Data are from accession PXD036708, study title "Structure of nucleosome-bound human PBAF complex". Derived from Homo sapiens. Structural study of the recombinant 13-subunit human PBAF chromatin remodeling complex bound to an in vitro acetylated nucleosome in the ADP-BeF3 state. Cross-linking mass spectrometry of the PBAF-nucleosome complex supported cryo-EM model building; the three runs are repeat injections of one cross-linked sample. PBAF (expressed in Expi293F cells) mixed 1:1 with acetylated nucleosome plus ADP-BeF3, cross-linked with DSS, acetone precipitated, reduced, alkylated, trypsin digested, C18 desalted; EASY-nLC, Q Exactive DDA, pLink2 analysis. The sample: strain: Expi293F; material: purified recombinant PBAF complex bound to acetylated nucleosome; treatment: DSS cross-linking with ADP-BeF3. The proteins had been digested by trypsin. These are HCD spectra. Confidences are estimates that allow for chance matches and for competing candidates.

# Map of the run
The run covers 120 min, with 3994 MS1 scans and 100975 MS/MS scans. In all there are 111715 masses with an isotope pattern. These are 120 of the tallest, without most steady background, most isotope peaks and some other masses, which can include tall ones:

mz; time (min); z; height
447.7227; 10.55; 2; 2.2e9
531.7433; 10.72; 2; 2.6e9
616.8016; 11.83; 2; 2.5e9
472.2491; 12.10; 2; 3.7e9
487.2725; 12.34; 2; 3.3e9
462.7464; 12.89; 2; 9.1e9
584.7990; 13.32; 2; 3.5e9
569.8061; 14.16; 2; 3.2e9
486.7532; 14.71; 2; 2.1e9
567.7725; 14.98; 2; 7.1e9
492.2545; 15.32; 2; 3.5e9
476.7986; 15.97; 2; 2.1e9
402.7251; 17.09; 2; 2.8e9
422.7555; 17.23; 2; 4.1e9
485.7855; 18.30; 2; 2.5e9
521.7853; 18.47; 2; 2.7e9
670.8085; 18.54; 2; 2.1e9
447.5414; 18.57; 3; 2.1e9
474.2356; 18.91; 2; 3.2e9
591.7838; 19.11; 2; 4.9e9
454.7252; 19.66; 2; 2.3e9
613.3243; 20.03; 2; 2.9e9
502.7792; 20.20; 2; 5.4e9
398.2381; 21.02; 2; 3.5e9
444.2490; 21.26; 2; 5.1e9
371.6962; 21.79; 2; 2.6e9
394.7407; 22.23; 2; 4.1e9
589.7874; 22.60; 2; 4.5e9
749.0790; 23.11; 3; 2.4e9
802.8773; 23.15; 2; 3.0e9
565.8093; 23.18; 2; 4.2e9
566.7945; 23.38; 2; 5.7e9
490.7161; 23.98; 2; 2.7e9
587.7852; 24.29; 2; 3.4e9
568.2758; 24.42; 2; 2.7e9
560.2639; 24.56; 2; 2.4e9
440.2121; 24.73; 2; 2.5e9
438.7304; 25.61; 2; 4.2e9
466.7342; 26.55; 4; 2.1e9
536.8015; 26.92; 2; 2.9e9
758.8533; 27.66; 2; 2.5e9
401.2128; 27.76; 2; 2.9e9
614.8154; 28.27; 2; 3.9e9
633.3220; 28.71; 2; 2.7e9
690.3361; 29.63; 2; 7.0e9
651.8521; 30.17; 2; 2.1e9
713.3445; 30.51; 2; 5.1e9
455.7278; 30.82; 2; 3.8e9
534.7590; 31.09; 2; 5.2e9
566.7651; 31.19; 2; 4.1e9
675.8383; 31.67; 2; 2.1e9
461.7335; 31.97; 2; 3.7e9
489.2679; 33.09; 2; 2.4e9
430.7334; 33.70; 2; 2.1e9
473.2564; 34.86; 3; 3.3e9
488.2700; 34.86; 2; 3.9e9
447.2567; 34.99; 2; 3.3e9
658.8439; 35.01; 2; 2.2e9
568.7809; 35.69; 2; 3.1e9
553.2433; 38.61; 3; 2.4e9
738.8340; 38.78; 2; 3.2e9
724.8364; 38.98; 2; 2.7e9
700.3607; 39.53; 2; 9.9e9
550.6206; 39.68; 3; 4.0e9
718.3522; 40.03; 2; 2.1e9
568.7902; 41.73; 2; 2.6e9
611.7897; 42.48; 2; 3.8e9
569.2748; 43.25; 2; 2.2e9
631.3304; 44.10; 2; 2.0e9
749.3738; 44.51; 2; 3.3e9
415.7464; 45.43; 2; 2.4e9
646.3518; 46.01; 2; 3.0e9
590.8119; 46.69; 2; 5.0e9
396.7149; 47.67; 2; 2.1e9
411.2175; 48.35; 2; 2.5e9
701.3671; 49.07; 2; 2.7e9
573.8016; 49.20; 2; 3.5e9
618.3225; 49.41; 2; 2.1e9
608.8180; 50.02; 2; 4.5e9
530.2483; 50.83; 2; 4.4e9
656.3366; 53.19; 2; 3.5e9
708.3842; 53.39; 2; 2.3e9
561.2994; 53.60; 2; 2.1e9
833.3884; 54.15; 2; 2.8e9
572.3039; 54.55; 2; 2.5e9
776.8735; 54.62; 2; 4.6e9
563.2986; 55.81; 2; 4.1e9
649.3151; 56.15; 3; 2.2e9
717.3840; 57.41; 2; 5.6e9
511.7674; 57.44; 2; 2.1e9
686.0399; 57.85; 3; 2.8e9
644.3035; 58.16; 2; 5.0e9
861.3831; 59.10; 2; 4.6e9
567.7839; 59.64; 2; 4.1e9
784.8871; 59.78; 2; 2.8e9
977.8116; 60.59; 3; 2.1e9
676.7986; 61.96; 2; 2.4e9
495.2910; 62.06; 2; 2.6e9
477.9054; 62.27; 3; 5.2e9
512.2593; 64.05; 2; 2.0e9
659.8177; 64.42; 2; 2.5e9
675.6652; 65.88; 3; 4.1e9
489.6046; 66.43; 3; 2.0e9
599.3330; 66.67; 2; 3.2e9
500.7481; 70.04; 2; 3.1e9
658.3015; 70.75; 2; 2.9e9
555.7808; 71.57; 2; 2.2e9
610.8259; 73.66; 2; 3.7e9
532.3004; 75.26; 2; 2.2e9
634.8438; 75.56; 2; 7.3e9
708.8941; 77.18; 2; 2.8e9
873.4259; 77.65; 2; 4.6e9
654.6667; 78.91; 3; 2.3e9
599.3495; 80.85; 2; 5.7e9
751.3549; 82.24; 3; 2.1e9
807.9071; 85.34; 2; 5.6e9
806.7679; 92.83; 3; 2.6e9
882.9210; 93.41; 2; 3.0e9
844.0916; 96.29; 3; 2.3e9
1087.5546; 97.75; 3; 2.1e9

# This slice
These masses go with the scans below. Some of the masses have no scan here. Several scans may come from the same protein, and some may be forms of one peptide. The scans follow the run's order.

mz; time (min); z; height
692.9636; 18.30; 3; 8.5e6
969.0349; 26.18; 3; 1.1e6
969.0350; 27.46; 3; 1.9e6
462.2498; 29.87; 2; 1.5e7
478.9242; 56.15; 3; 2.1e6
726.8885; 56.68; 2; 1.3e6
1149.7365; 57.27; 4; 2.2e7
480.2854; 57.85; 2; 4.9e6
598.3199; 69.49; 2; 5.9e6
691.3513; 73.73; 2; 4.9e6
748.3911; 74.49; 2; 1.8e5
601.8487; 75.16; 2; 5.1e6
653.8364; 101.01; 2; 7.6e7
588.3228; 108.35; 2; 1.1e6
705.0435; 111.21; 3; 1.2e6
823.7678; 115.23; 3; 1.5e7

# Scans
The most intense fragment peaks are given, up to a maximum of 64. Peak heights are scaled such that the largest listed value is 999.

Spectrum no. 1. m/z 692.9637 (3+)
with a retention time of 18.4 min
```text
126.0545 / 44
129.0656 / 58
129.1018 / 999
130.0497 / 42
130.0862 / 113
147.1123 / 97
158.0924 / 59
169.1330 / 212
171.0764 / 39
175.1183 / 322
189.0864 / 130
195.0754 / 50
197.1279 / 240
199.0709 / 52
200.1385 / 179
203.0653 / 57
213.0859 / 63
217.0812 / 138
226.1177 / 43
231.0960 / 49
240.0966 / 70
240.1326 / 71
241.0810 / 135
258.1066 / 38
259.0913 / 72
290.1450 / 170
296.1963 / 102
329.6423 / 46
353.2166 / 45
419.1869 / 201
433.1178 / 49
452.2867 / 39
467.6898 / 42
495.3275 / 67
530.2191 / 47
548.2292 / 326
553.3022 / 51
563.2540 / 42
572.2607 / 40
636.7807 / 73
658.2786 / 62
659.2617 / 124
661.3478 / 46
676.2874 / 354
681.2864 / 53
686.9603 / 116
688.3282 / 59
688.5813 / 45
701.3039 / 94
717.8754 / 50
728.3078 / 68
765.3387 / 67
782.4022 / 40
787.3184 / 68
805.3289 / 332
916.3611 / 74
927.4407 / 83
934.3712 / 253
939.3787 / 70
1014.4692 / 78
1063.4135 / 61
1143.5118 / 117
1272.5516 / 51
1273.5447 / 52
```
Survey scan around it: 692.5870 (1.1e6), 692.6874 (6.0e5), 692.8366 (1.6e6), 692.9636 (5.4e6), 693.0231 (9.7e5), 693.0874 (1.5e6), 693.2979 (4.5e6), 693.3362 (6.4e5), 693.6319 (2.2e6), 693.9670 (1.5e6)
Peptide: AKPVVSDDDSEEEQEEDR, probability 98%
Protein: SWI/SNF-related matrix-associated actin-dependent regulator of chromatin subfamily A member 4 (SMARCA4, P51532)
Annotated peaks:
```text
126.0545 / 44 [none]
129.0656 / 58 [none]
129.1018 / 999 [none]
130.0497 / 42 [none]
130.0862 / 113 [none]
147.1123 / 97 [none]
158.0924 / 59 [y1-NH3]
169.1330 / 212 [PV-CO internal]
171.0764 / 39 [none]
175.1183 / 322 [y1]
189.0864 / 130 [SE-CO internal]
195.0754 / 50 [none]
197.1279 / 240 [PV internal]
199.0709 / 52 [SE-H2O internal]
200.1385 / 179 [b2]
203.0653 / 57 [SD internal]
213.0859 / 63 [none]
217.0812 / 138 [SE internal]
226.1177 / 43 [none]
231.0960 / 49 [EE-CO internal]
240.0966 / 70 [EQ-H2O internal]
240.1326 / 71 [none]
241.0810 / 135 [EE-H2O internal]
258.1066 / 38 [EQ internal]
259.0913 / 72 [EE internal]
290.1450 / 170 [y2]
296.1963 / 102 [PVV internal]
329.6423 / 46 [y5-H2O++]
353.2166 / 45 [none]
419.1869 / 201 [y3]
433.1178 / 49 [SDDD internal]
452.2867 / 39 [none]
467.6898 / 42 [y7++]
495.3275 / 67 [b5]
530.2191 / 47 [y4-H2O]
548.2292 / 326 [y4]
553.3022 / 51 [none]
563.2540 / 42 [b11-H2O++]
572.2607 / 40 [b11++]
636.7807 / 73 [b12++]
658.2786 / 62 [y5-H2O]
659.2617 / 124 [y5-NH3]
661.3478 / 46 [none]
676.2874 / 354 [y5]
681.2864 / 53 [none]
686.9603 / 116 [parent-H2O+++]
688.3282 / 59 [none]
688.5813 / 45 [none]
701.3039 / 94 [b13++]
717.8754 / 50 [none]
728.3078 / 68 [none]
765.3387 / 67 [none]
782.4022 / 40 [none]
787.3184 / 68 [y6-H2O]
805.3289 / 332 [y6]
916.3611 / 74 [y7-H2O]
927.4407 / 83 [b9]
934.3712 / 253 [y7]
939.3787 / 70 [y16++]
1014.4692 / 78 [b10]
1063.4135 / 61 [y8]
1143.5118 / 117 [b11]
1272.5516 / 51 [b12]
1273.5447 / 52 [b12 M+1]
```

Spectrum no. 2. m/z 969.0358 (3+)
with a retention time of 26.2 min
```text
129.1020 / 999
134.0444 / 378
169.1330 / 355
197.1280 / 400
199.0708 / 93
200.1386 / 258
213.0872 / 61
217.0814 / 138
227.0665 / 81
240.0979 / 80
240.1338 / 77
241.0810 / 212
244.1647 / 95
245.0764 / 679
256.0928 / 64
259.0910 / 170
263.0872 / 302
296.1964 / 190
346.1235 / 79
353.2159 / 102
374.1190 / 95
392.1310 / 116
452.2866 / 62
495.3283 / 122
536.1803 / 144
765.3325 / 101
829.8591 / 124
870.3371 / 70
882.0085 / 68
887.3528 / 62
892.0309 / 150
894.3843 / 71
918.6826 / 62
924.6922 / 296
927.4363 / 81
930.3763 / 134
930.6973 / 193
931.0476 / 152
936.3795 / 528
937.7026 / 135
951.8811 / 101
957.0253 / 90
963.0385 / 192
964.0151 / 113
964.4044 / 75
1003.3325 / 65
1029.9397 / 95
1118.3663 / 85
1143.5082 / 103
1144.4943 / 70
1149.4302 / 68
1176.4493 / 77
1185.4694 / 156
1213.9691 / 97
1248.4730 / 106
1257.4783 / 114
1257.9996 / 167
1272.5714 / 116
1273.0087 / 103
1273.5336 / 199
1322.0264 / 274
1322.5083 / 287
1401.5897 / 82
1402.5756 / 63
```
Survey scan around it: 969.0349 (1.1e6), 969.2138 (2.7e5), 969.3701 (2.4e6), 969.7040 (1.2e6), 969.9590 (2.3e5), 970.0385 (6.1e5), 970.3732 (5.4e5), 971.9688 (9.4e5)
Compared with scan 1, the neutral mass is about 828.22 Da heavier. Shared peaks include that scan's b2, b5, b9, b11 and b12. Shifted by that mass: scan 1's y1 to 1003.3325 (y9 here), y2 to 1118.3663 (y10 here).
Peptide: AKPVVSDDDSEEEQEEDRS[Phospho]GSGSEED, probability 75%; alternatively AKPVVSDDDSEEEQEEDRSGS[Phospho]GSEED, probability 25%
Protein: SWI/SNF-related matrix-associated actin-dependent regulator of chromatin subfamily A member 4 (SMARCA4, P51532)
Annotated peaks under the best match:
```text
129.1020 / 999 [none]
134.0444 / 378 [y1]
169.1330 / 355 [PV-CO internal]
197.1280 / 400 [PV internal]
199.0708 / 93 [SE-H2O internal]
200.1386 / 258 [b2]
213.0872 / 61 [none]
217.0814 / 138 [SE internal]
227.0665 / 81 [none]
240.0979 / 80 [none]
240.1338 / 77 [none]
241.0810 / 212 [EE-H2O internal]
244.1647 / 95 [none]
245.0764 / 679 [y2-H2O]
256.0928 / 64 [none]
259.0910 / 170 [EE internal]
263.0872 / 302 [y2]
296.1964 / 190 [PVV internal]
346.1235 / 79 [SEE internal]
353.2159 / 102 [none]
374.1190 / 95 [y3-H2O]
392.1310 / 116 [y3]
452.2866 / 62 [none]
495.3283 / 122 [b5]
536.1803 / 144 [y5]
765.3325 / 101 [b14++]
829.8591 / 124 [b15++]
870.3371 / 70 [none]
882.0085 / 68 [none]
887.3528 / 62 [none]
892.0309 / 150 [none]
894.3843 / 71 [b16++]
918.6826 / 62 [none]
924.6922 / 296 [none]
927.4363 / 81 [b9]
930.3763 / 134 [none]
930.6973 / 193 [none]
931.0476 / 152 [none]
936.3795 / 528 [parent-H3PO4+++]
937.7026 / 135 [none]
951.8811 / 101 [b17++]
957.0253 / 90 [none]
963.0385 / 192 [parent-H2O+++]
964.0151 / 113 [none]
964.4044 / 75 [none]
1003.3325 / 65 [y9]
1029.9397 / 95 [b18++]
1118.3663 / 85 [y10]
1143.5082 / 103 [b11]
1144.4943 / 70 [none]
1149.4302 / 68 [y11-H3PO4]
1176.4493 / 77 [b21-H2O++]
1185.4694 / 156 [b21++]
1213.9691 / 97 [b22++]
1248.4730 / 106 [b23-H2O++]
1257.4783 / 114 [b23++]
1257.9996 / 167 [none]
1272.5714 / 116 [b12]
1273.0087 / 103 [b24-H3PO4++]
1273.5336 / 199 [none]
1322.0264 / 274 [b24++]
1322.5083 / 287 [none]
1401.5897 / 82 [b13]
1402.5756 / 63 [none]
```

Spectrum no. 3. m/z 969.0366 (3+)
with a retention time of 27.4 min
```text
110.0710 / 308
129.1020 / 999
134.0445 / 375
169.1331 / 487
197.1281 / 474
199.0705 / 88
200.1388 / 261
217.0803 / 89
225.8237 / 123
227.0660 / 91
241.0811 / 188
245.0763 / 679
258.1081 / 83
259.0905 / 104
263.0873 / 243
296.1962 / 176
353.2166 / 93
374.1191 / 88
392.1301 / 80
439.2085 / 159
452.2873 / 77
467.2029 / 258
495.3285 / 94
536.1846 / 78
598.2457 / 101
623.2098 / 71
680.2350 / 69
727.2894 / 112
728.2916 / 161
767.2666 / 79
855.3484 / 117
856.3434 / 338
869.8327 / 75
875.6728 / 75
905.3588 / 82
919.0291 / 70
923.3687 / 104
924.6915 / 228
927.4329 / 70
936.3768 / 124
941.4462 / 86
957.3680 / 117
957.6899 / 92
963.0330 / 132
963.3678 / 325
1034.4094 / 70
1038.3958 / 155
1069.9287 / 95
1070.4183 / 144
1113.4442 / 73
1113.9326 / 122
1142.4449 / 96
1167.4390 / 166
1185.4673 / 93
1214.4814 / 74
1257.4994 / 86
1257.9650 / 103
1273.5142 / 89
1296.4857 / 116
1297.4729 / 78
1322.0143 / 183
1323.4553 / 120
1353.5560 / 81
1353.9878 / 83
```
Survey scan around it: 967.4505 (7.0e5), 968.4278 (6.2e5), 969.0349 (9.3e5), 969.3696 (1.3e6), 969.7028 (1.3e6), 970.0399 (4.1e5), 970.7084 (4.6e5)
Compared with scan 1, this peptide measures about 828.22 Da heavier. Shared peaks include scan 1's b2, b5 and b9.
Peptide: AKPVVSDDDS[Phospho]EEEQEEDRSGSGSEED, probability 75%; alternatively AKPVVS[Phospho]DDDSEEEQEEDRSGSGSEED, probability 15%
Protein: SWI/SNF-related matrix-associated actin-dependent regulator of chromatin subfamily A member 4 (SMARCA4, P51532)
Annotated peaks under the best match:
```text
110.0710 / 308 [none]
129.1020 / 999 [none]
134.0445 / 375 [y1]
169.1331 / 487 [none]
197.1281 / 474 [none]
199.0705 / 88 [none]
200.1388 / 261 [b2]
217.0803 / 89 [none]
225.8237 / 123 [none]
227.0660 / 91 [none]
241.0811 / 188 [none]
245.0763 / 679 [y2-H2O]
258.1081 / 83 [none]
259.0905 / 104 [none]
263.0873 / 243 [y2]
296.1962 / 176 [PVV internal]
353.2166 / 93 [none]
374.1191 / 88 [y3-H2O]
392.1301 / 80 [y3]
439.2085 / 159 [none]
452.2873 / 77 [none]
467.2029 / 258 [none]
495.3285 / 94 [b5]
536.1846 / 78 [y5]
598.2457 / 101 [none]
623.2098 / 71 [y6]
680.2350 / 69 [y7]
727.2894 / 112 [none]
728.2916 / 161 [none]
767.2666 / 79 [y8]
855.3484 / 117 [none]
856.3434 / 338 [none]
869.8327 / 75 [b15++]
875.6728 / 75 [none]
905.3588 / 82 [y9-H2O]
919.0291 / 70 [none]
923.3687 / 104 [y9]
924.6915 / 228 [none]
927.4329 / 70 [b9]
936.3768 / 124 [parent-H3PO4+++]
941.4462 / 86 [none]
957.3680 / 117 [none]
957.6899 / 92 [none]
963.0330 / 132 [parent-H2O+++]
963.3678 / 325 [parent-NH3+++]
1034.4094 / 70 [none]
1038.3958 / 155 [y10]
1069.9287 / 95 [b18++]
1070.4183 / 144 [none]
1113.4442 / 73 [b19++]
1113.9326 / 122 [none]
1142.4449 / 96 [none]
1167.4390 / 166 [y11]
1185.4673 / 93 [b21++]
1214.4814 / 74 [none]
1257.4994 / 86 [b23++]
1257.9650 / 103 [none]
1273.5142 / 89 [none]
1296.4857 / 116 [y12]
1297.4729 / 78 [none]
1322.0143 / 183 [b24++]
1323.4553 / 120 [none]
1353.5560 / 81 [none]
1353.9878 / 83 [none]
```

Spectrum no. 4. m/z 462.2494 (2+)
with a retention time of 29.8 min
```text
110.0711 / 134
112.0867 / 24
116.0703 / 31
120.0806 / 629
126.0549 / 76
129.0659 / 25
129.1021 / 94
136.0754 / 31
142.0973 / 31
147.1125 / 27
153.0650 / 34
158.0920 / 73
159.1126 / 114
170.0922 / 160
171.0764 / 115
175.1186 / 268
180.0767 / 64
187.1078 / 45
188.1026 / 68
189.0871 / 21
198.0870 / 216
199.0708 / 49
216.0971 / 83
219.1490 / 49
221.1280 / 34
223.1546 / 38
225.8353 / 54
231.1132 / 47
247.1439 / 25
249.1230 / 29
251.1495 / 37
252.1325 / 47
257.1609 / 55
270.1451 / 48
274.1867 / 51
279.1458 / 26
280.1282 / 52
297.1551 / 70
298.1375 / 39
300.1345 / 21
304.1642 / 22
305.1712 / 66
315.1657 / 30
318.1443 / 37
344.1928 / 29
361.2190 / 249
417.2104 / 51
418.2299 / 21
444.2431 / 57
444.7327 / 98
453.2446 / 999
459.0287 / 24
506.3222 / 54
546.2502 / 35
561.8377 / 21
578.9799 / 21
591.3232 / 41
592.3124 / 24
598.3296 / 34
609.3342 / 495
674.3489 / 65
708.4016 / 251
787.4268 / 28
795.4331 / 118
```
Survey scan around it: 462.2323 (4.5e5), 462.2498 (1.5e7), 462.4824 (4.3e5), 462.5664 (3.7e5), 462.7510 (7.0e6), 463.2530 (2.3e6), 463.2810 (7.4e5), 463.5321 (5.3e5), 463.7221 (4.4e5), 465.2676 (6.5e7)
Peptide: QSVFTSVR, probability 99%
Protein: SWI/SNF-related matrix-associated actin-dependent regulator of chromatin subfamily A member 4 (SMARCA4, P51532)
Annotated peaks:
```text
110.0711 / 134 [none]
112.0867 / 24 [imm(R-NH3)]
116.0703 / 31 [none]
120.0806 / 629 [imm(F)]
126.0549 / 76 [none]
129.0659 / 25 [none]
129.1021 / 94 [none]
136.0754 / 31 [none]
142.0973 / 31 [none]
147.1125 / 27 [none]
153.0650 / 34 [none]
158.0920 / 73 [y1-NH3]
159.1126 / 114 [SV-CO internal]
170.0922 / 160 [none]
171.0764 / 115 [TS-H2O internal]
175.1186 / 268 [y1]
180.0767 / 64 [none]
187.1078 / 45 [SV internal]
188.1026 / 68 [a2]
189.0871 / 21 [TS internal]
198.0870 / 216 [b2-H2O]
199.0708 / 49 [b2-NH3]
216.0971 / 83 [b2]
219.1490 / 49 [VF-CO internal]
221.1280 / 34 [FT-CO internal]
223.1546 / 38 [none]
225.8353 / 54 [none]
231.1132 / 47 [FT-H2O internal]
247.1439 / 25 [VF internal]
249.1230 / 29 [FT internal]
251.1495 / 37 [none]
252.1325 / 47 [none]
257.1609 / 55 [y2-NH3]
270.1451 / 48 [none]
274.1867 / 51 [y2]
279.1458 / 26 [none]
280.1282 / 52 [none]
297.1551 / 70 [b3-H2O]
298.1375 / 39 [b3-NH3]
300.1345 / 21 [none]
304.1642 / 22 [none]
305.1712 / 66 [y5++]
315.1657 / 30 [b3]
318.1443 / 37 [none]
344.1928 / 29 [y3-NH3]
361.2190 / 249 [y3]
417.2104 / 51 [none]
418.2299 / 21 [none]
444.2431 / 57 [none]
444.7327 / 98 [none]
453.2446 / 999 [parent-H2O++]
459.0287 / 24 [none]
506.3222 / 54 [none]
546.2502 / 35 [b5-NH3]
561.8377 / 21 [none]
578.9799 / 21 [none]
591.3232 / 41 [y5-H2O]
592.3124 / 24 [y5-NH3]
598.3296 / 34 [none]
609.3342 / 495 [y5]
674.3489 / 65 [none]
708.4016 / 251 [y6]
787.4268 / 28 [none]
795.4331 / 118 [y7]
```

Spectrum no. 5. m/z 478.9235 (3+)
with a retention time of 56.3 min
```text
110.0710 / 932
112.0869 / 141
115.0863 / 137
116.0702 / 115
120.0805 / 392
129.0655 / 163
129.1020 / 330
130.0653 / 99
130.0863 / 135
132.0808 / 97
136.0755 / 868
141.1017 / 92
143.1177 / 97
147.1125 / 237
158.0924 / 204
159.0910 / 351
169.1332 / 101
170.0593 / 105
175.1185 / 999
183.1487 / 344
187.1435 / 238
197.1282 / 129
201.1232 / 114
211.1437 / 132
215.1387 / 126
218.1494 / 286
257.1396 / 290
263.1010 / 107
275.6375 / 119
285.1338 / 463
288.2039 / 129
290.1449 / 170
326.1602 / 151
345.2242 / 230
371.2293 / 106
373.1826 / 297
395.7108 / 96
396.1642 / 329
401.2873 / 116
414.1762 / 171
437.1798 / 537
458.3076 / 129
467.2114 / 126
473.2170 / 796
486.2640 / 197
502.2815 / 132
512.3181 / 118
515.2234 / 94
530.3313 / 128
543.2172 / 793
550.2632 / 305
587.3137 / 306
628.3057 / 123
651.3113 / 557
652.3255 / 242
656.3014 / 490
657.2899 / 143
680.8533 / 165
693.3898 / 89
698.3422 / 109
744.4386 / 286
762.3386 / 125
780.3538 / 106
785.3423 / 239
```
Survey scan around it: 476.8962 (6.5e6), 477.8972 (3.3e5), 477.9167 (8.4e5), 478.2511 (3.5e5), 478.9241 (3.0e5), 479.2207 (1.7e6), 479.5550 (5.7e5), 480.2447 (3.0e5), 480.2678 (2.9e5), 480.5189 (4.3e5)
Peptide: no confident match

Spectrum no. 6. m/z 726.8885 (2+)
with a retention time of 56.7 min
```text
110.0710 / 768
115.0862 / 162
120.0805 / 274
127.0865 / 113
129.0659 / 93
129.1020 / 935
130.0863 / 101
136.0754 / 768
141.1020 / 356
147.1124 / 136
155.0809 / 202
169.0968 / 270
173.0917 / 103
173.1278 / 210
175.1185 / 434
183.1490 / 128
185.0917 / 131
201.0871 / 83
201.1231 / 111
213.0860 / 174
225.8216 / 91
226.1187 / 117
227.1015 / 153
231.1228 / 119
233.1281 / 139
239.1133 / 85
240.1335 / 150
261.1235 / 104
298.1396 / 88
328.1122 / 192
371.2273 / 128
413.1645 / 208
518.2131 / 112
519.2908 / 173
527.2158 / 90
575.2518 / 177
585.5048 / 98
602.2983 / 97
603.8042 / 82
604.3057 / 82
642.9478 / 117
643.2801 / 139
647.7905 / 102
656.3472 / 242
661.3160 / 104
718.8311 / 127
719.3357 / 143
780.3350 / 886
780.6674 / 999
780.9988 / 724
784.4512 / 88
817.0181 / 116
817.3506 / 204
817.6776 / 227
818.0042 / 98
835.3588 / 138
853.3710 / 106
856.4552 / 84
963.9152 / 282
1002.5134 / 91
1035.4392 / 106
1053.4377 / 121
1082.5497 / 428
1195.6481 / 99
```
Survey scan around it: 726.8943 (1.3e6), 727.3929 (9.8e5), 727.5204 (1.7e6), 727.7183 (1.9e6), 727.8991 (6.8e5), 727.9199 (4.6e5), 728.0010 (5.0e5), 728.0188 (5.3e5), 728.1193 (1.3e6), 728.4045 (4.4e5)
Peptide: KELPEYYELIR, probability 90%
Protein: SWI/SNF-related matrix-associated actin-dependent regulator of chromatin subfamily A member 4 (SMARCA4, P51532) (or a close relative)
Annotated peaks:
```text
110.0710 / 768 [none]
115.0862 / 162 [none]
120.0805 / 274 [none]
127.0865 / 113 [none]
129.0659 / 93 [none]
129.1020 / 935 [none]
130.0863 / 101 [none]
136.0754 / 768 [imm(Y)]
141.1020 / 356 [none]
147.1124 / 136 [none]
155.0809 / 202 [none]
169.0968 / 270 [none]
173.0917 / 103 [none]
173.1278 / 210 [none]
175.1185 / 434 [y1]
183.1490 / 128 [none]
185.0917 / 131 [none]
201.0871 / 83 [none]
201.1231 / 111 [none]
213.0860 / 174 [none]
225.8216 / 91 [none]
226.1187 / 117 [none]
227.1015 / 153 [none]
231.1228 / 119 [none]
233.1281 / 139 [none]
239.1133 / 85 [none]
240.1335 / 150 [b2-H2O]
261.1235 / 104 [none]
298.1396 / 88 [none]
328.1122 / 192 [none]
371.2273 / 128 [b3]
413.1645 / 208 [none]
518.2131 / 112 [none]
519.2908 / 173 [none]
527.2158 / 90 [none]
575.2518 / 177 [none]
585.5048 / 98 [none]
602.2983 / 97 [none]
603.8042 / 82 [none]
604.3057 / 82 [none]
642.9478 / 117 [none]
643.2801 / 139 [none]
647.7905 / 102 [none]
656.3472 / 242 [none]
661.3160 / 104 [none]
718.8311 / 127 [none]
719.3357 / 143 [none]
780.3350 / 886 [none]
780.6674 / 999 [none]
780.9988 / 724 [none]
784.4512 / 88 [none]
817.0181 / 116 [none]
817.3506 / 204 [none]
817.6776 / 227 [none]
818.0042 / 98 [none]
835.3588 / 138 [none]
853.3710 / 106 [none]
856.4552 / 84 [y6]
963.9152 / 282 [none]
1002.5134 / 91 [none]
1035.4392 / 106 [none]
1053.4377 / 121 [none]
1082.5497 / 428 [y8]
1195.6481 / 99 [none]
```
Likely co-fragmented peptide: MEKGEPYMSIQPAEDPDDYDDGFSMKHTATAR/5 at m/z 727.32, with y5 519.2908, b5 575.2518, y6 656.3472, b7 835.3588, y9 1002.5134, b9 1053.4377

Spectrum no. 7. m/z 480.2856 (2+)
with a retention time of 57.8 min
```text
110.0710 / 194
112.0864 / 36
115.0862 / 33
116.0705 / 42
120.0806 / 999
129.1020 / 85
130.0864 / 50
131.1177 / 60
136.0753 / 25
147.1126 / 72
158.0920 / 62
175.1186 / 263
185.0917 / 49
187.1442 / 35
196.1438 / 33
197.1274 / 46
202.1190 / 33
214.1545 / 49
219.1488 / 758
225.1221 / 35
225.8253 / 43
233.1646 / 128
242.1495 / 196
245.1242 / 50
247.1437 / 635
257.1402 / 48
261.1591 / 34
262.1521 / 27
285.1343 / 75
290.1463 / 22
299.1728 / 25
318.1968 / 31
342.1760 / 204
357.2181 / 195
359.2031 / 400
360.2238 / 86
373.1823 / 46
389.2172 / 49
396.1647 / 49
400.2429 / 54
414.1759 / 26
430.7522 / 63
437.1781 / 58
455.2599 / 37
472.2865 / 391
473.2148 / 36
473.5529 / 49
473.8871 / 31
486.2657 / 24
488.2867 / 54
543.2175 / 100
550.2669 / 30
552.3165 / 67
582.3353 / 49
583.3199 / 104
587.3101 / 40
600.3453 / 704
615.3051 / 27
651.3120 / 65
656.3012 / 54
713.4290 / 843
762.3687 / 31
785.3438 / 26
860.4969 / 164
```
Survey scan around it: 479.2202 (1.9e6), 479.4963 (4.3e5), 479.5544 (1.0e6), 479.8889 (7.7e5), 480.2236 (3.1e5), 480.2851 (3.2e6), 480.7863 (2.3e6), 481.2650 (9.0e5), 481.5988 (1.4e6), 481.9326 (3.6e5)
Peptide: VFIQLPSR, probability 99%
Protein: SWI/SNF-related matrix-associated actin-dependent regulator of chromatin subfamily A member 4 (SMARCA4, P51532) (or a close relative)
Annotated peaks:
```text
110.0710 / 194 [none]
112.0864 / 36 [imm(R-NH3)]
115.0862 / 33 [none]
116.0705 / 42 [none]
120.0806 / 999 [imm(F)]
129.1020 / 85 [none]
130.0864 / 50 [none]
131.1177 / 60 [none]
136.0753 / 25 [none]
147.1126 / 72 [none]
158.0920 / 62 [y1-NH3]
175.1186 / 263 [y1]
185.0917 / 49 [PS internal]
187.1442 / 35 [none]
196.1438 / 33 [none]
197.1274 / 46 [none]
202.1190 / 33 [none]
214.1545 / 49 [IQ-CO internal]
219.1488 / 758 [a2]
225.1221 / 35 [none]
225.8253 / 43 [none]
233.1646 / 128 [FI-CO internal]
242.1495 / 196 [IQ internal]
245.1242 / 50 [y2-NH3]
247.1437 / 635 [b2]
257.1402 / 48 [none]
261.1591 / 34 [FI internal]
262.1521 / 27 [y2]
285.1343 / 75 [none]
290.1463 / 22 [none]
299.1728 / 25 [none]
318.1968 / 31 [none]
342.1760 / 204 [y3-NH3]
357.2181 / 195 [y6++]
359.2031 / 400 [y3]
360.2238 / 86 [b3]
373.1823 / 46 [none]
389.2172 / 49 [FIQ internal]
396.1647 / 49 [none]
400.2429 / 54 [none]
414.1759 / 26 [none]
430.7522 / 63 [y7++]
437.1781 / 58 [none]
455.2599 / 37 [y4-NH3]
472.2865 / 391 [y4]
473.2148 / 36 [none]
473.5529 / 49 [none]
473.8871 / 31 [none]
486.2657 / 24 [none]
488.2867 / 54 [b4]
543.2175 / 100 [none]
550.2669 / 30 [none]
552.3165 / 67 [none]
582.3353 / 49 [y5-H2O]
583.3199 / 104 [y5-NH3]
587.3101 / 40 [none]
600.3453 / 704 [y5]
615.3051 / 27 [none]
651.3120 / 65 [none]
656.3012 / 54 [none]
713.4290 / 843 [y6]
762.3687 / 31 [none]
785.3438 / 26 [none]
860.4969 / 164 [y7]
```

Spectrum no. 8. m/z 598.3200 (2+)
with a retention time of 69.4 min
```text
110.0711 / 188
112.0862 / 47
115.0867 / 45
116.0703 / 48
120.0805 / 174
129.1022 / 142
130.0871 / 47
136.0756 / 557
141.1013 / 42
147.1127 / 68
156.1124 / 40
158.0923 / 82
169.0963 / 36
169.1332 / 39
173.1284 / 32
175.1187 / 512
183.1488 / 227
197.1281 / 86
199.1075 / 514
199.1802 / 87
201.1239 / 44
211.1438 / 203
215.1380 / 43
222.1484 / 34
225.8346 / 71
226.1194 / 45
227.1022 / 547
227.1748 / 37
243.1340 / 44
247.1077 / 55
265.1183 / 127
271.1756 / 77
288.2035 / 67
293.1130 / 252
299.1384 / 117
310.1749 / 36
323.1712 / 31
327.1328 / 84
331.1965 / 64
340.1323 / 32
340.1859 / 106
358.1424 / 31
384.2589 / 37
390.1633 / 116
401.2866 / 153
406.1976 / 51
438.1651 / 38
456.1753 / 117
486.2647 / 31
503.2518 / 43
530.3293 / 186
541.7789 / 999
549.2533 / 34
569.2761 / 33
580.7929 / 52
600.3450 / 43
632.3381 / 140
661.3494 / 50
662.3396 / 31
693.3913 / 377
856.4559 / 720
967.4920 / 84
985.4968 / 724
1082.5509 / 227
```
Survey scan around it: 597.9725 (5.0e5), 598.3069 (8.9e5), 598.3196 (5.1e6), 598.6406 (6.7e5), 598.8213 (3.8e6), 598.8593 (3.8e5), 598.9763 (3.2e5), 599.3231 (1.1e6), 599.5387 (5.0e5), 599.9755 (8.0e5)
Compared with scan 6, the neutral mass is about 257.14 Da lighter. The peaks in common include scan 6's y1, y6 and y8.
Peptide: LPEYYELIR, probability 99%
Protein: SWI/SNF-related matrix-associated actin-dependent regulator of chromatin subfamily A member 4 (SMARCA4, P51532) (or a close relative)
Annotated peaks:
```text
110.0711 / 188 [none]
112.0862 / 47 [imm(R-NH3)]
115.0867 / 45 [none]
116.0703 / 48 [none]
120.0805 / 174 [none]
129.1022 / 142 [none]
130.0871 / 47 [none]
136.0756 / 557 [imm(Y)]
141.1013 / 42 [none]
147.1127 / 68 [none]
156.1124 / 40 [none]
158.0923 / 82 [y1-NH3]
169.0963 / 36 [none]
169.1332 / 39 [none]
173.1284 / 32 [none]
175.1187 / 512 [y1]
183.1488 / 227 [a2]
197.1281 / 86 [none]
199.1075 / 514 [PE-CO internal]
199.1802 / 87 [LI-CO internal]
201.1239 / 44 [none]
211.1438 / 203 [b2]
215.1380 / 43 [EL-CO internal]
222.1484 / 34 [none]
225.8346 / 71 [none]
226.1194 / 45 [none]
227.1022 / 547 [PE internal]
227.1748 / 37 [LI internal]
243.1340 / 44 [EL internal]
247.1077 / 55 [none]
265.1183 / 127 [EY-CO internal]
271.1756 / 77 [y2-NH3]
288.2035 / 67 [y2]
293.1130 / 252 [EY internal]
299.1384 / 117 [YY-CO internal]
310.1749 / 36 [none]
323.1712 / 31 [none]
327.1328 / 84 [YY internal]
331.1965 / 64 [none]
340.1323 / 32 [none]
340.1859 / 106 [b3]
358.1424 / 31 [none]
384.2589 / 37 [y3-NH3]
390.1633 / 116 [PEY internal]
401.2866 / 153 [y3]
406.1976 / 51 [YEL internal]
438.1651 / 38 [EYY-H2O internal]
456.1753 / 117 [EYY internal]
486.2647 / 31 [none]
503.2518 / 43 [b4]
530.3293 / 186 [y4]
541.7789 / 999 [y8++]
549.2533 / 34 [none]
569.2761 / 33 [none]
580.7929 / 52 [none]
600.3450 / 43 [none]
632.3381 / 140 [none]
661.3494 / 50 [none]
662.3396 / 31 [none]
693.3913 / 377 [y5]
856.4559 / 720 [y6]
967.4920 / 84 [y7-H2O]
985.4968 / 724 [y7]
1082.5509 / 227 [y8]
```

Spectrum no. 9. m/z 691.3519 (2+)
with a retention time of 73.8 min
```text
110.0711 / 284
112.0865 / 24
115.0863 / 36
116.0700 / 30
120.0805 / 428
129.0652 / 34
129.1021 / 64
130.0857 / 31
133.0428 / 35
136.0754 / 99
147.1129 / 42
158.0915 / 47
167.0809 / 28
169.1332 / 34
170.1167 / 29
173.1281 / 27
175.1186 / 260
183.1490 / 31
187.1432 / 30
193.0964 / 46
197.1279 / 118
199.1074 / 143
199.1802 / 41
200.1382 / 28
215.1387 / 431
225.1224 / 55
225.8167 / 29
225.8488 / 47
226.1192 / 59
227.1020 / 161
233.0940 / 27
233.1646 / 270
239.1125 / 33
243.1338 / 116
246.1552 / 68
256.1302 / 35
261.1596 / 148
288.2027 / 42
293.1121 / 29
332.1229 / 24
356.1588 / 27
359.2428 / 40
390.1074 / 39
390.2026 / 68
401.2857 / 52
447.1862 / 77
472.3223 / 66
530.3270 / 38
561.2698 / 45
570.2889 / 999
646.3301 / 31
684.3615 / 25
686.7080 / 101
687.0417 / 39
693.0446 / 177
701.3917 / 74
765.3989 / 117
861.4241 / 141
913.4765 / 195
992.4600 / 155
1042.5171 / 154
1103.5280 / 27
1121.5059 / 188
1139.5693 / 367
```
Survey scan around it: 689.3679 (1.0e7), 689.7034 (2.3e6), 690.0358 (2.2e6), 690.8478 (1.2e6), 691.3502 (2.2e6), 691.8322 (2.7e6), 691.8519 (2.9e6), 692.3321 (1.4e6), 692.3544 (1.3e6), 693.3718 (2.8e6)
Peptide: ELPEYYE[Carbamidomethyl]LIR, probability 40%; alternatively something else, probability 60%
Protein: SWI/SNF-related matrix-associated actin-dependent regulator of chromatin subfamily A member 4 (SMARCA4, P51532) (or a close relative), if the peptide is right
Annotated peaks:
```text
110.0711 / 284 [none]
112.0865 / 24 [imm(R-NH3)]
115.0863 / 36 [none]
116.0700 / 30 [none]
120.0805 / 428 [none]
129.0652 / 34 [none]
129.1021 / 64 [none]
130.0857 / 31 [none]
133.0428 / 35 [none]
136.0754 / 99 [imm(Y)]
147.1129 / 42 [none]
158.0915 / 47 [y1-NH3]
167.0809 / 28 [none]
169.1332 / 34 [none]
170.1167 / 29 [none]
173.1281 / 27 [none]
175.1186 / 260 [y1]
183.1490 / 31 [none]
187.1432 / 30 [none]
193.0964 / 46 [none]
197.1279 / 118 [none]
199.1074 / 143 [PE-CO internal]
199.1802 / 41 [none]
200.1382 / 28 [none]
215.1387 / 431 [a2]
225.1224 / 55 [b2-H2O]
225.8167 / 29 [none]
225.8488 / 47 [none]
226.1192 / 59 [none]
227.1020 / 161 [PE internal]
233.0940 / 27 [none]
233.1646 / 270 [none]
239.1125 / 33 [none]
243.1338 / 116 [b2]
246.1552 / 68 [none]
256.1302 / 35 [none]
261.1596 / 148 [none]
288.2027 / 42 [y2]
293.1121 / 29 [EY internal]
332.1229 / 24 [none]
356.1588 / 27 [none]
359.2428 / 40 [none]
390.1074 / 39 [none]
390.2026 / 68 [none]
401.2857 / 52 [y3]
447.1862 / 77 [none]
472.3223 / 66 [none]
530.3270 / 38 [none]
561.2698 / 45 [none]
570.2889 / 999 [y8++]
646.3301 / 31 [none]
684.3615 / 25 [none]
686.7080 / 101 [none]
687.0417 / 39 [none]
693.0446 / 177 [none]
701.3917 / 74 [none]
765.3989 / 117 [none]
861.4241 / 141 [none]
913.4765 / 195 [y6]
992.4600 / 155 [none]
1042.5171 / 154 [y7]
1103.5280 / 27 [none]
1121.5059 / 188 [none]
1139.5693 / 367 [y8]
```

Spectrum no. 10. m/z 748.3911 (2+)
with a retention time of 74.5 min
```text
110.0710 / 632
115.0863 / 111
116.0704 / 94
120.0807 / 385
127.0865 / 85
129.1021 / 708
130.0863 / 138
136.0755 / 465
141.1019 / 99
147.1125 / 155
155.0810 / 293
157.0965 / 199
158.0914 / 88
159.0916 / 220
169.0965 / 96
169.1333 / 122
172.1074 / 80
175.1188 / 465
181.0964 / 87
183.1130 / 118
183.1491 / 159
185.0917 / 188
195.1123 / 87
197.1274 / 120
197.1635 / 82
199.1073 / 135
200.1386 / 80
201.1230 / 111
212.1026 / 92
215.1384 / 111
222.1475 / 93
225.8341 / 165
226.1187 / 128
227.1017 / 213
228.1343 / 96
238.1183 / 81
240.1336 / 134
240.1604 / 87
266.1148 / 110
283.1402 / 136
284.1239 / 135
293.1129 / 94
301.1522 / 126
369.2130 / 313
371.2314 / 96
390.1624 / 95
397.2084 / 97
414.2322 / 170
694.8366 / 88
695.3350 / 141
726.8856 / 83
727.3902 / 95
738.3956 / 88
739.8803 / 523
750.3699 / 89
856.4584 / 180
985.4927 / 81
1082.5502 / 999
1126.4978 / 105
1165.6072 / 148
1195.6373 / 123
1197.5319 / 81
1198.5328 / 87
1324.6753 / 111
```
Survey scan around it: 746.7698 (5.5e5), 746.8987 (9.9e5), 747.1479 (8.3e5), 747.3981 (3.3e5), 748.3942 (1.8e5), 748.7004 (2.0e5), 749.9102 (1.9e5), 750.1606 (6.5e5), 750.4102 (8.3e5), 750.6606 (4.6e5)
Relative to scan 6, the neutral mass is about 43.01 Da heavier. Shared peaks include that scan's y1, y6 and y8. Moved by the same mass: scan 6's b3 to 414.2322.
Peptide: [Carbamyl]-KELPEYYELIR, probability 85%; alternatively K[Carbamyl]ELPEYYELIR, probability 5%
Protein: SWI/SNF-related matrix-associated actin-dependent regulator of chromatin subfamily A member 4 (SMARCA4, P51532) (or a close relative)
Annotated peaks under the best match:
```text
110.0710 / 632 [none]
115.0863 / 111 [none]
116.0704 / 94 [none]
120.0807 / 385 [none]
127.0865 / 85 [none]
129.1021 / 708 [none]
130.0863 / 138 [none]
136.0755 / 465 [imm(Y)]
141.1019 / 99 [none]
147.1125 / 155 [none]
155.0810 / 293 [none]
157.0965 / 199 [none]
158.0914 / 88 [y1-NH3]
159.0916 / 220 [none]
169.0965 / 96 [none]
169.1333 / 122 [none]
172.1074 / 80 [b1]
175.1188 / 465 [y1]
181.0964 / 87 [none]
183.1130 / 118 [none]
183.1491 / 159 [none]
185.0917 / 188 [none]
195.1123 / 87 [none]
197.1274 / 120 [none]
197.1635 / 82 [none]
199.1073 / 135 [none]
200.1386 / 80 [none]
201.1230 / 111 [none]
212.1026 / 92 [none]
215.1384 / 111 [none]
222.1475 / 93 [none]
225.8341 / 165 [none]
226.1187 / 128 [none]
227.1017 / 213 [none]
228.1343 / 96 [none]
238.1183 / 81 [none]
240.1336 / 134 [none]
240.1604 / 87 [none]
266.1148 / 110 [none]
283.1402 / 136 [b2-H2O]
284.1239 / 135 [b2-NH3]
293.1129 / 94 [none]
301.1522 / 126 [b2]
369.2130 / 313 [none]
371.2314 / 96 [none]
390.1624 / 95 [PEY internal]
397.2084 / 97 [b3-NH3]
414.2322 / 170 [b3]
694.8366 / 88 [none]
695.3350 / 141 [none]
726.8856 / 83 [none]
727.3902 / 95 [none]
738.3956 / 88 [none]
739.8803 / 523 [parent-NH3++]
750.3699 / 89 [none]
856.4584 / 180 [y6]
985.4927 / 81 [y7]
1082.5502 / 999 [y8]
1126.4978 / 105 [none]
1165.6072 / 148 [none]
1195.6373 / 123 [y9]
1197.5319 / 81 [none]
1198.5328 / 87 [none]
1324.6753 / 111 [y10]
```

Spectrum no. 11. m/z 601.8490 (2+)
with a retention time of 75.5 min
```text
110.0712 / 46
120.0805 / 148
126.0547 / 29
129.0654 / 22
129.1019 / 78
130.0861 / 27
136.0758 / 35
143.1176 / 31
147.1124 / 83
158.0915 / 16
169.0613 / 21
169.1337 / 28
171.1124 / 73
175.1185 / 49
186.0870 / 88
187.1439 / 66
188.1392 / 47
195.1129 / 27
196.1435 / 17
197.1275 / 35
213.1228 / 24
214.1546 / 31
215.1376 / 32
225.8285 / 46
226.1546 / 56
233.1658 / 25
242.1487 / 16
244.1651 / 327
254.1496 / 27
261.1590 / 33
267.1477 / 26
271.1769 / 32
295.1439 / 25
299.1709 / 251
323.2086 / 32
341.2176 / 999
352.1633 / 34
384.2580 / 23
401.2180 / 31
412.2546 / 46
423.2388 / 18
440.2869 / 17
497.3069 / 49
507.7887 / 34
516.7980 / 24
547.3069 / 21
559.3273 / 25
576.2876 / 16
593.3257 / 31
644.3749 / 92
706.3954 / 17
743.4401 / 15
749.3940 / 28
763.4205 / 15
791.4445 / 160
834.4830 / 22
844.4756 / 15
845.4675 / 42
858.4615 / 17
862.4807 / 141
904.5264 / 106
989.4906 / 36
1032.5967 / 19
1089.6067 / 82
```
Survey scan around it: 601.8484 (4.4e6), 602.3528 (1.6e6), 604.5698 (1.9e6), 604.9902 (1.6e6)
Peptide: IGQLFFGVPPK, probability 99%
Protein: Golgi to ER traffic protein 4 homolog (GET4, Q7L5D6)
Annotated peaks:
```text
110.0712 / 46 [none]
120.0805 / 148 [imm(F)]
126.0547 / 29 [none]
129.0654 / 22 [none]
129.1019 / 78 [y1-H2O]
130.0861 / 27 [y1-NH3]
136.0758 / 35 [none]
143.1176 / 31 [a2]
147.1124 / 83 [y1]
158.0915 / 16 [GQ-CO internal]
169.0613 / 21 [none]
169.1337 / 28 [VP-CO internal]
171.1124 / 73 [b2]
175.1185 / 49 [none]
186.0870 / 88 [GQ internal]
187.1439 / 66 [none]
188.1392 / 47 [none]
195.1129 / 27 [PP internal]
196.1435 / 17 [none]
197.1275 / 35 [VP internal]
213.1228 / 24 [none]
214.1546 / 31 [QL-CO internal]
215.1376 / 32 [none]
225.8285 / 46 [none]
226.1546 / 56 [y2-H2O]
233.1658 / 25 [LF-CO internal]
242.1487 / 16 [QL internal]
244.1651 / 327 [y2]
254.1496 / 27 [GVP internal]
261.1590 / 33 [LF internal]
267.1477 / 26 [FF-CO internal]
271.1769 / 32 [a3]
295.1439 / 25 [FF internal]
299.1709 / 251 [b3]
323.2086 / 32 [y3-H2O]
341.2176 / 999 [y3]
352.1633 / 34 [FFG internal]
384.2580 / 23 [a4]
401.2180 / 31 [FGVP internal]
412.2546 / 46 [b4]
423.2388 / 18 [none]
440.2869 / 17 [y4]
497.3069 / 49 [y5]
507.7887 / 34 [none]
516.7980 / 24 [y9++]
547.3069 / 21 [none]
559.3273 / 25 [b5]
576.2876 / 16 [none]
593.3257 / 31 [none]
644.3749 / 92 [y6]
706.3954 / 17 [b6]
743.4401 / 15 [none]
749.3940 / 28 [none]
763.4205 / 15 [none]
791.4445 / 160 [y7]
834.4830 / 22 [a8]
844.4756 / 15 [b8-H2O]
845.4675 / 42 [none]
858.4615 / 17 [none]
862.4807 / 141 [b8]
904.5264 / 106 [y8]
989.4906 / 36 [none]
1032.5967 / 19 [none]
1089.6067 / 82 [y10]
```

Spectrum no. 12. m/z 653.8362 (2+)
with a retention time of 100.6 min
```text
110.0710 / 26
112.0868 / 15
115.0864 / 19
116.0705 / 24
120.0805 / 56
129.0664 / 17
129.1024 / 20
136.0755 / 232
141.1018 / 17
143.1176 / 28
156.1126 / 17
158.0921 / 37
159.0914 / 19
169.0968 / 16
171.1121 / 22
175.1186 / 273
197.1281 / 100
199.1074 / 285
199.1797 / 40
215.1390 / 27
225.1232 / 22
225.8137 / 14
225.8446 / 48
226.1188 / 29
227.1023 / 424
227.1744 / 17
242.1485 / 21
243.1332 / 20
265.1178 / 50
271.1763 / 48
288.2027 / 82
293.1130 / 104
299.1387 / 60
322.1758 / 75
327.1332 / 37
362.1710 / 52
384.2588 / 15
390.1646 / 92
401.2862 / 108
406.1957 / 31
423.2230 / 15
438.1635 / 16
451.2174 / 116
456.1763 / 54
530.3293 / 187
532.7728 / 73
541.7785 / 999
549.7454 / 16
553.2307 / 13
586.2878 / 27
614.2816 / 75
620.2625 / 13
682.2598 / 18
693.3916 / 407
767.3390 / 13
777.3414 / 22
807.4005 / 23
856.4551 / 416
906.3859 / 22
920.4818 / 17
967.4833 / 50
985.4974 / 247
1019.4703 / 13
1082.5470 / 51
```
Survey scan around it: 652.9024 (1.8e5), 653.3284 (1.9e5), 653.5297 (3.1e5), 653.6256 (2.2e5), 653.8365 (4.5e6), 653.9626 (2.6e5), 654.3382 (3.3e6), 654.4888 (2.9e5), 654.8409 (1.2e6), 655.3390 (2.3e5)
Relative to scan 8, this peptide measures about 111.03 Da heavier. The peaks in common include that scan's y2, y3, y4, y5, y6, y7, y8 and y8++. Shifted by that mass: that scan's b2 to 322.1758 (b3 here), b3 to 451.2174 (b4 here), b4 to 614.2816 (b5 here).
Peptide: [Glu->pyro-Glu]-ELPEYYELIR, probability 75%; alternatively something else, probability 25%
Protein: SWI/SNF-related matrix-associated actin-dependent regulator of chromatin subfamily A member 4 (SMARCA4, P51532) (or a close relative), if the peptide is right
Annotated peaks:
```text
110.0710 / 26 [none]
112.0868 / 15 [imm(R-NH3)]
115.0864 / 19 [none]
116.0705 / 24 [none]
120.0805 / 56 [none]
129.0664 / 17 [none]
129.1024 / 20 [none]
136.0755 / 232 [imm(Y)]
141.1018 / 17 [none]
143.1176 / 28 [none]
156.1126 / 17 [none]
158.0921 / 37 [y1-NH3]
159.0914 / 19 [none]
169.0968 / 16 [none]
171.1121 / 22 [none]
175.1186 / 273 [y1]
197.1281 / 100 [a2]
199.1074 / 285 [PE-CO internal]
199.1797 / 40 [LI-CO internal]
215.1390 / 27 [EL-CO internal]
225.1232 / 22 [b2]
225.8137 / 14 [none]
225.8446 / 48 [none]
226.1188 / 29 [none]
227.1023 / 424 [PE internal]
227.1744 / 17 [LI internal]
242.1485 / 21 [none]
243.1332 / 20 [EL internal]
265.1178 / 50 [EY-CO internal]
271.1763 / 48 [y2-NH3]
288.2027 / 82 [y2]
293.1130 / 104 [EY internal]
299.1387 / 60 [YY-CO internal]
322.1758 / 75 [b3]
327.1332 / 37 [YY internal]
362.1710 / 52 [none]
384.2588 / 15 [y3-NH3]
390.1646 / 92 [PEY internal]
401.2862 / 108 [y3]
406.1957 / 31 [YEL internal]
423.2230 / 15 [a4]
438.1635 / 16 [EYY-H2O internal]
451.2174 / 116 [b4]
456.1763 / 54 [EYY internal]
530.3293 / 187 [y4]
532.7728 / 73 [y8-H2O++]
541.7785 / 999 [y8++]
549.7454 / 16 [none]
553.2307 / 13 [PEYY internal]
586.2878 / 27 [a5]
614.2816 / 75 [b5]
620.2625 / 13 [none]
682.2598 / 18 [none]
693.3916 / 407 [y5]
767.3390 / 13 [none]
777.3414 / 22 [b6]
807.4005 / 23 [none]
856.4551 / 416 [y6]
906.3859 / 22 [b7]
920.4818 / 17 [none]
967.4833 / 50 [y7-H2O]
985.4974 / 247 [y7]
1019.4703 / 13 [b8]
1082.5470 / 51 [y8]
```

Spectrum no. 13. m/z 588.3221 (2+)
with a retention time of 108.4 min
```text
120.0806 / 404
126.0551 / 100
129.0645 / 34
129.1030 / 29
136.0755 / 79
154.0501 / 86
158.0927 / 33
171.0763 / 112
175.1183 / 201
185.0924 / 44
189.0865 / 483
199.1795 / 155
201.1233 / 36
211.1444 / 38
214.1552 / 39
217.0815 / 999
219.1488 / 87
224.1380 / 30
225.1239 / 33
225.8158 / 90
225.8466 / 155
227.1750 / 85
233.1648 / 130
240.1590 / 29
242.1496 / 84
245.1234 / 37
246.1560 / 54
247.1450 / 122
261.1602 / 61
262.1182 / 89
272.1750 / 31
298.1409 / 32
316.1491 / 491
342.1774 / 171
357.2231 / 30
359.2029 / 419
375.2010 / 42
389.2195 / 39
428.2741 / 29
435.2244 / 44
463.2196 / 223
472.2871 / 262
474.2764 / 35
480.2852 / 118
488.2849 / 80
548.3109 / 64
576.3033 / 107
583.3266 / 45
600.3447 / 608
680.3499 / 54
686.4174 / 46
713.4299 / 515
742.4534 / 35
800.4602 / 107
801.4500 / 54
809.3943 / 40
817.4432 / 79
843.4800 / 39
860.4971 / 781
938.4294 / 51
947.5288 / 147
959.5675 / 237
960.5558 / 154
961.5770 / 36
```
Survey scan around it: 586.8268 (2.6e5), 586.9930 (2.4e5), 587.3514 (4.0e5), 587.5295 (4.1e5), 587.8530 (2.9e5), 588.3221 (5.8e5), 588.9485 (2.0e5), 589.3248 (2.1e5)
Relative to scan 7, this peptide measures about 216.07 Da heavier. Recurring here: scan 7's y1, y3, y4, y5, y6 and y7. Shifted by that mass: scan 7's b2 to 463.2196 (b4 here), b3 to 576.3033 (b5 here).
Peptide: SEVFIQLPSR, probability 99%
Protein: SWI/SNF-related matrix-associated actin-dependent regulator of chromatin subfamily A member 4 (SMARCA4, P51532) (or a close relative)
Annotated peaks:
```text
120.0806 / 404 [imm(F)]
126.0551 / 100 [none]
129.0645 / 34 [none]
129.1030 / 29 [none]
136.0755 / 79 [none]
154.0501 / 86 [none]
158.0927 / 33 [y1-NH3]
171.0763 / 112 [none]
175.1183 / 201 [y1]
185.0924 / 44 [PS internal]
189.0865 / 483 [a2]
199.1795 / 155 [none]
201.1233 / 36 [none]
211.1444 / 38 [LP internal]
214.1552 / 39 [IQ-CO internal]
217.0815 / 999 [b2]
219.1488 / 87 [VF-CO internal]
224.1380 / 30 [none]
225.1239 / 33 [none]
225.8158 / 90 [none]
225.8466 / 155 [none]
227.1750 / 85 [none]
233.1648 / 130 [FI-CO internal]
240.1590 / 29 [none]
242.1496 / 84 [IQ internal]
245.1234 / 37 [y2-NH3]
246.1560 / 54 [none]
247.1450 / 122 [VF internal]
261.1602 / 61 [FI internal]
262.1182 / 89 [none]
272.1750 / 31 [none]
298.1409 / 32 [b3-H2O]
316.1491 / 491 [b3]
342.1774 / 171 [y3-NH3]
357.2231 / 30 [none]
359.2029 / 419 [y3]
375.2010 / 42 [none]
389.2195 / 39 [FIQ internal]
428.2741 / 29 [none]
435.2244 / 44 [a4]
463.2196 / 223 [b4]
472.2871 / 262 [y4]
474.2764 / 35 [none]
480.2852 / 118 [y8++]
488.2849 / 80 [VFIQ internal]
548.3109 / 64 [a5]
576.3033 / 107 [b5]
583.3266 / 45 [none]
600.3447 / 608 [y5]
680.3499 / 54 [none]
686.4174 / 46 [none]
713.4299 / 515 [y6]
742.4534 / 35 [none]
800.4602 / 107 [none]
801.4500 / 54 [none]
809.3943 / 40 [none]
817.4432 / 79 [b7]
843.4800 / 39 [none]
860.4971 / 781 [y7]
938.4294 / 51 [none]
947.5288 / 147 [none]
959.5675 / 237 [y8]
960.5558 / 154 [none]
961.5770 / 36 [none]
```

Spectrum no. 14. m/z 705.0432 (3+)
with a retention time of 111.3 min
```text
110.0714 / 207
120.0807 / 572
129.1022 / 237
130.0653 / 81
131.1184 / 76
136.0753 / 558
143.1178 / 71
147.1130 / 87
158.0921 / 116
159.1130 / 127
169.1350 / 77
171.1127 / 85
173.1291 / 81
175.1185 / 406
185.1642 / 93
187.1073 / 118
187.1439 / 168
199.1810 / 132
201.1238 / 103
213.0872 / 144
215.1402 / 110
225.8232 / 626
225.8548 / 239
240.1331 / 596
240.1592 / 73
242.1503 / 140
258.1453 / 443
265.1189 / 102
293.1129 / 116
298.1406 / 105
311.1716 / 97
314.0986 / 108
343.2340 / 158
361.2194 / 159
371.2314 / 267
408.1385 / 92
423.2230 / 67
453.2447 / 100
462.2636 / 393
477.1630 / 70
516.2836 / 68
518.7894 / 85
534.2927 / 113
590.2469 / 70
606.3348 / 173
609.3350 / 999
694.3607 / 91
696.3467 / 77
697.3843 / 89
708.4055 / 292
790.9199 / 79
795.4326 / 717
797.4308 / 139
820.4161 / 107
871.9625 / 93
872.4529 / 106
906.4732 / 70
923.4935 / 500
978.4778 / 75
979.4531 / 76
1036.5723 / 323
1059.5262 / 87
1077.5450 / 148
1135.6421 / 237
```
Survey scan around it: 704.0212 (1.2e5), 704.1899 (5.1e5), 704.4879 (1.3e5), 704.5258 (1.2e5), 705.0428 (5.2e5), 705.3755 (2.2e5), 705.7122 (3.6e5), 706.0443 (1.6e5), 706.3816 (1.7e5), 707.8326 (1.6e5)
Against scan 4, this peptide measures about 1189.62 Da heavier. Shared peaks include that scan's y1, y3, y5, y6 and y7.
Peptide: GSLIYEDSIVLQSVFTSVR, probability 99%
Protein: SWI/SNF-related matrix-associated actin-dependent regulator of chromatin subfamily A member 4 (SMARCA4, P51532)
Annotated peaks:
```text
110.0714 / 207 [none]
120.0807 / 572 [imm(F)]
129.1022 / 237 [none]
130.0653 / 81 [none]
131.1184 / 76 [none]
136.0753 / 558 [imm(Y)]
143.1178 / 71 [none]
147.1130 / 87 [none]
158.0921 / 116 [y1-NH3]
159.1130 / 127 [SV-CO internal]
169.1350 / 77 [none]
171.1127 / 85 [none]
173.1291 / 81 [SL-CO internal]
175.1185 / 406 [y1]
185.1642 / 93 [none]
187.1073 / 118 [SV internal]
187.1439 / 168 [none]
199.1810 / 132 [none]
201.1238 / 103 [SL internal]
213.0872 / 144 [none]
215.1402 / 110 [none]
225.8232 / 626 [none]
225.8548 / 239 [none]
240.1331 / 596 [b3-H2O]
240.1592 / 73 [none]
242.1503 / 140 [LQ internal]
258.1453 / 443 [b3]
265.1189 / 102 [YE-CO internal]
293.1129 / 116 [YE internal]
298.1406 / 105 [none]
311.1716 / 97 [none]
314.0986 / 108 [none]
343.2340 / 158 [a4]
361.2194 / 159 [y3]
371.2314 / 267 [b4]
408.1385 / 92 [YED internal]
423.2230 / 67 [none]
453.2447 / 100 [y8-H2O++]
462.2636 / 393 [y4]
477.1630 / 70 [none]
516.2836 / 68 [b5-H2O]
518.7894 / 85 [y9++]
534.2927 / 113 [b5]
590.2469 / 70 [none]
606.3348 / 173 [none]
609.3350 / 999 [y5]
694.3607 / 91 [none]
696.3467 / 77 [none]
697.3843 / 89 [none]
708.4055 / 292 [y6]
790.9199 / 79 [none]
795.4326 / 717 [y7]
797.4308 / 139 [none]
820.4161 / 107 [none]
871.9625 / 93 [y15++]
872.4529 / 106 [none]
906.4732 / 70 [y8-NH3]
923.4935 / 500 [y8]
978.4778 / 75 [b9]
979.4531 / 76 [none]
1036.5723 / 323 [y9]
1059.5262 / 87 [b10-H2O]
1077.5450 / 148 [b10]
1135.6421 / 237 [y10]
```

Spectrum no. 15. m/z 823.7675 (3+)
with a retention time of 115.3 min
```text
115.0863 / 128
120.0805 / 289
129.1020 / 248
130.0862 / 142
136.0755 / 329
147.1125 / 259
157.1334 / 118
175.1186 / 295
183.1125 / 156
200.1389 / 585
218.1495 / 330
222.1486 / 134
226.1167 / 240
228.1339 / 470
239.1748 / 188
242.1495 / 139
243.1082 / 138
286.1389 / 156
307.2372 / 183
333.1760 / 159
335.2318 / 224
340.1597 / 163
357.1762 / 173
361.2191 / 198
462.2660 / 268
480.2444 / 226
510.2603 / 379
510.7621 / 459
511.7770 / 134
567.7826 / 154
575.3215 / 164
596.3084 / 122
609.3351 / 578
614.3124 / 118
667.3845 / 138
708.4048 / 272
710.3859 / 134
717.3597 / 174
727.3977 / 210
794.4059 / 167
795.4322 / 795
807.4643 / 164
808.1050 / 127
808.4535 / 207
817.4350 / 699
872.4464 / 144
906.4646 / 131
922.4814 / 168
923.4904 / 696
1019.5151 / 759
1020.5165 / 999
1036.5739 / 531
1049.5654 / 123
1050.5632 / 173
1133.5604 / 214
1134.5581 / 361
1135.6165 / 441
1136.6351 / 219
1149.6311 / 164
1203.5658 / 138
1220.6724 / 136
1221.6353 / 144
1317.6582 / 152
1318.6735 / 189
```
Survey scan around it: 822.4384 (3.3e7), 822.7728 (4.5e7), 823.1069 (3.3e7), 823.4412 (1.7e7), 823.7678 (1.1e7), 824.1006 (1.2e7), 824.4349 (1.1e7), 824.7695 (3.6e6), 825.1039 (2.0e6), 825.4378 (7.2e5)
Relative to scan 14, this peptide measures about 356.17 Da heavier. Shared peaks include scan 14's y1, y3, y4, y5, y6, y7, y8 and y9. Moved by the same mass: scan 14's b3 to 614.3124 (b6 here), b4 to 727.3977 (b7 here).
Peptide: NLEGSLIYEDSIVLQSVFTSVR, probability 99%
Protein: SWI/SNF-related matrix-associated actin-dependent regulator of chromatin subfamily A member 4 (SMARCA4, P51532)
Annotated peaks:
```text
115.0863 / 128 [none]
120.0805 / 289 [imm(F)]
129.1020 / 248 [none]
130.0862 / 142 [none]
136.0755 / 329 [imm(Y)]
147.1125 / 259 [none]
157.1334 / 118 [none]
175.1186 / 295 [y1]
183.1125 / 156 [none]
200.1389 / 585 [a2]
218.1495 / 330 [none]
222.1486 / 134 [none]
226.1167 / 240 [none]
228.1339 / 470 [b2]
239.1748 / 188 [none]
242.1495 / 139 [LQ internal]
243.1082 / 138 [none]
286.1389 / 156 [none]
307.2372 / 183 [none]
333.1760 / 159 [none]
335.2318 / 224 [none]
340.1597 / 163 [none]
357.1762 / 173 [b3]
361.2191 / 198 [y3]
462.2660 / 268 [y4]
480.2444 / 226 [none]
510.2603 / 379 [none]
510.7621 / 459 [none]
511.7770 / 134 [none]
567.7826 / 154 [none]
575.3215 / 164 [none]
596.3084 / 122 [b6-H2O]
609.3351 / 578 [y5]
614.3124 / 118 [b6]
667.3845 / 138 [none]
708.4048 / 272 [y6]
710.3859 / 134 [none]
717.3597 / 174 [none]
727.3977 / 210 [b7]
794.4059 / 167 [none]
795.4322 / 795 [y7]
807.4643 / 164 [none]
808.1050 / 127 [none]
808.4535 / 207 [none]
817.4350 / 699 [none]
872.4464 / 144 [b8-H2O]
906.4646 / 131 [y8-NH3]
922.4814 / 168 [none]
923.4904 / 696 [y8]
1019.5151 / 759 [none]
1020.5165 / 999 [none]
1036.5739 / 531 [y9]
1049.5654 / 123 [none]
1050.5632 / 173 [none]
1133.5604 / 214 [none]
1134.5581 / 361 [none]
1135.6165 / 441 [none]
1136.6351 / 219 [none]
1149.6311 / 164 [none]
1203.5658 / 138 [none]
1220.6724 / 136 [none]
1221.6353 / 144 [none]
1317.6582 / 152 [none]
1318.6735 / 189 [none]
```

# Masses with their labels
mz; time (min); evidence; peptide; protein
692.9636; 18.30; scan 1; AKPVVSDDDSEEEQEEDR; SMARCA4
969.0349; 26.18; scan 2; AKPVVSDDDSEEEQEEDRS[Phospho]GSGSEED (site uncertain); SMARCA4
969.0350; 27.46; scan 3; AKPVVSDDDS[Phospho]EEEQEEDRSGSGSEED (site uncertain); SMARCA4
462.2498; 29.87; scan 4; QSVFTSVR; SMARCA4
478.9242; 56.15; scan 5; no label; -
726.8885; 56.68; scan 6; KELPEYYELIR; SMARCA4 (or a close relative)
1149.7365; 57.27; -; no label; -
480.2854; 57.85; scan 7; VFIQLPSR; SMARCA4 (or a close relative)
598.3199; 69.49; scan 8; LPEYYELIR; SMARCA4 (or a close relative)
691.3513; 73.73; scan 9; ELPEYYE[Carbamidomethyl]LIR (only a guess); SMARCA4 (or a close relative), if the peptide is right
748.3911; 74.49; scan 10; [Carbamyl]-KELPEYYELIR (site uncertain); SMARCA4 (or a close relative)
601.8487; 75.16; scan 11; IGQLFFGVPPK; GET4
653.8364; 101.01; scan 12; [Glu->pyro-Glu]-ELPEYYELIR (uncertain); SMARCA4 (or a close relative), if the peptide is right
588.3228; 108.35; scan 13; SEVFIQLPSR; SMARCA4 (or a close relative)
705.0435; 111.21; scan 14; GSLIYEDSIVLQSVFTSVR; SMARCA4
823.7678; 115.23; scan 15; NLEGSLIYEDSIVLQSVFTSVR; SMARCA4

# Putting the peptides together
- Scans 1, 2, 3, 4, 6, 7, 8, 10, 13, 14 and 15: 9 peptides of SWI/SNF-related matrix-associated actin-dependent regulator of chromatin subfamily A member 4 (SMARCA4, P51532). These scans cover residues 1482-1502, 1540-1561 and 1622-1647 of its 1647 residues. 4 of the peptides could also come from a close relative. Scans 9 and 12 may belong here too.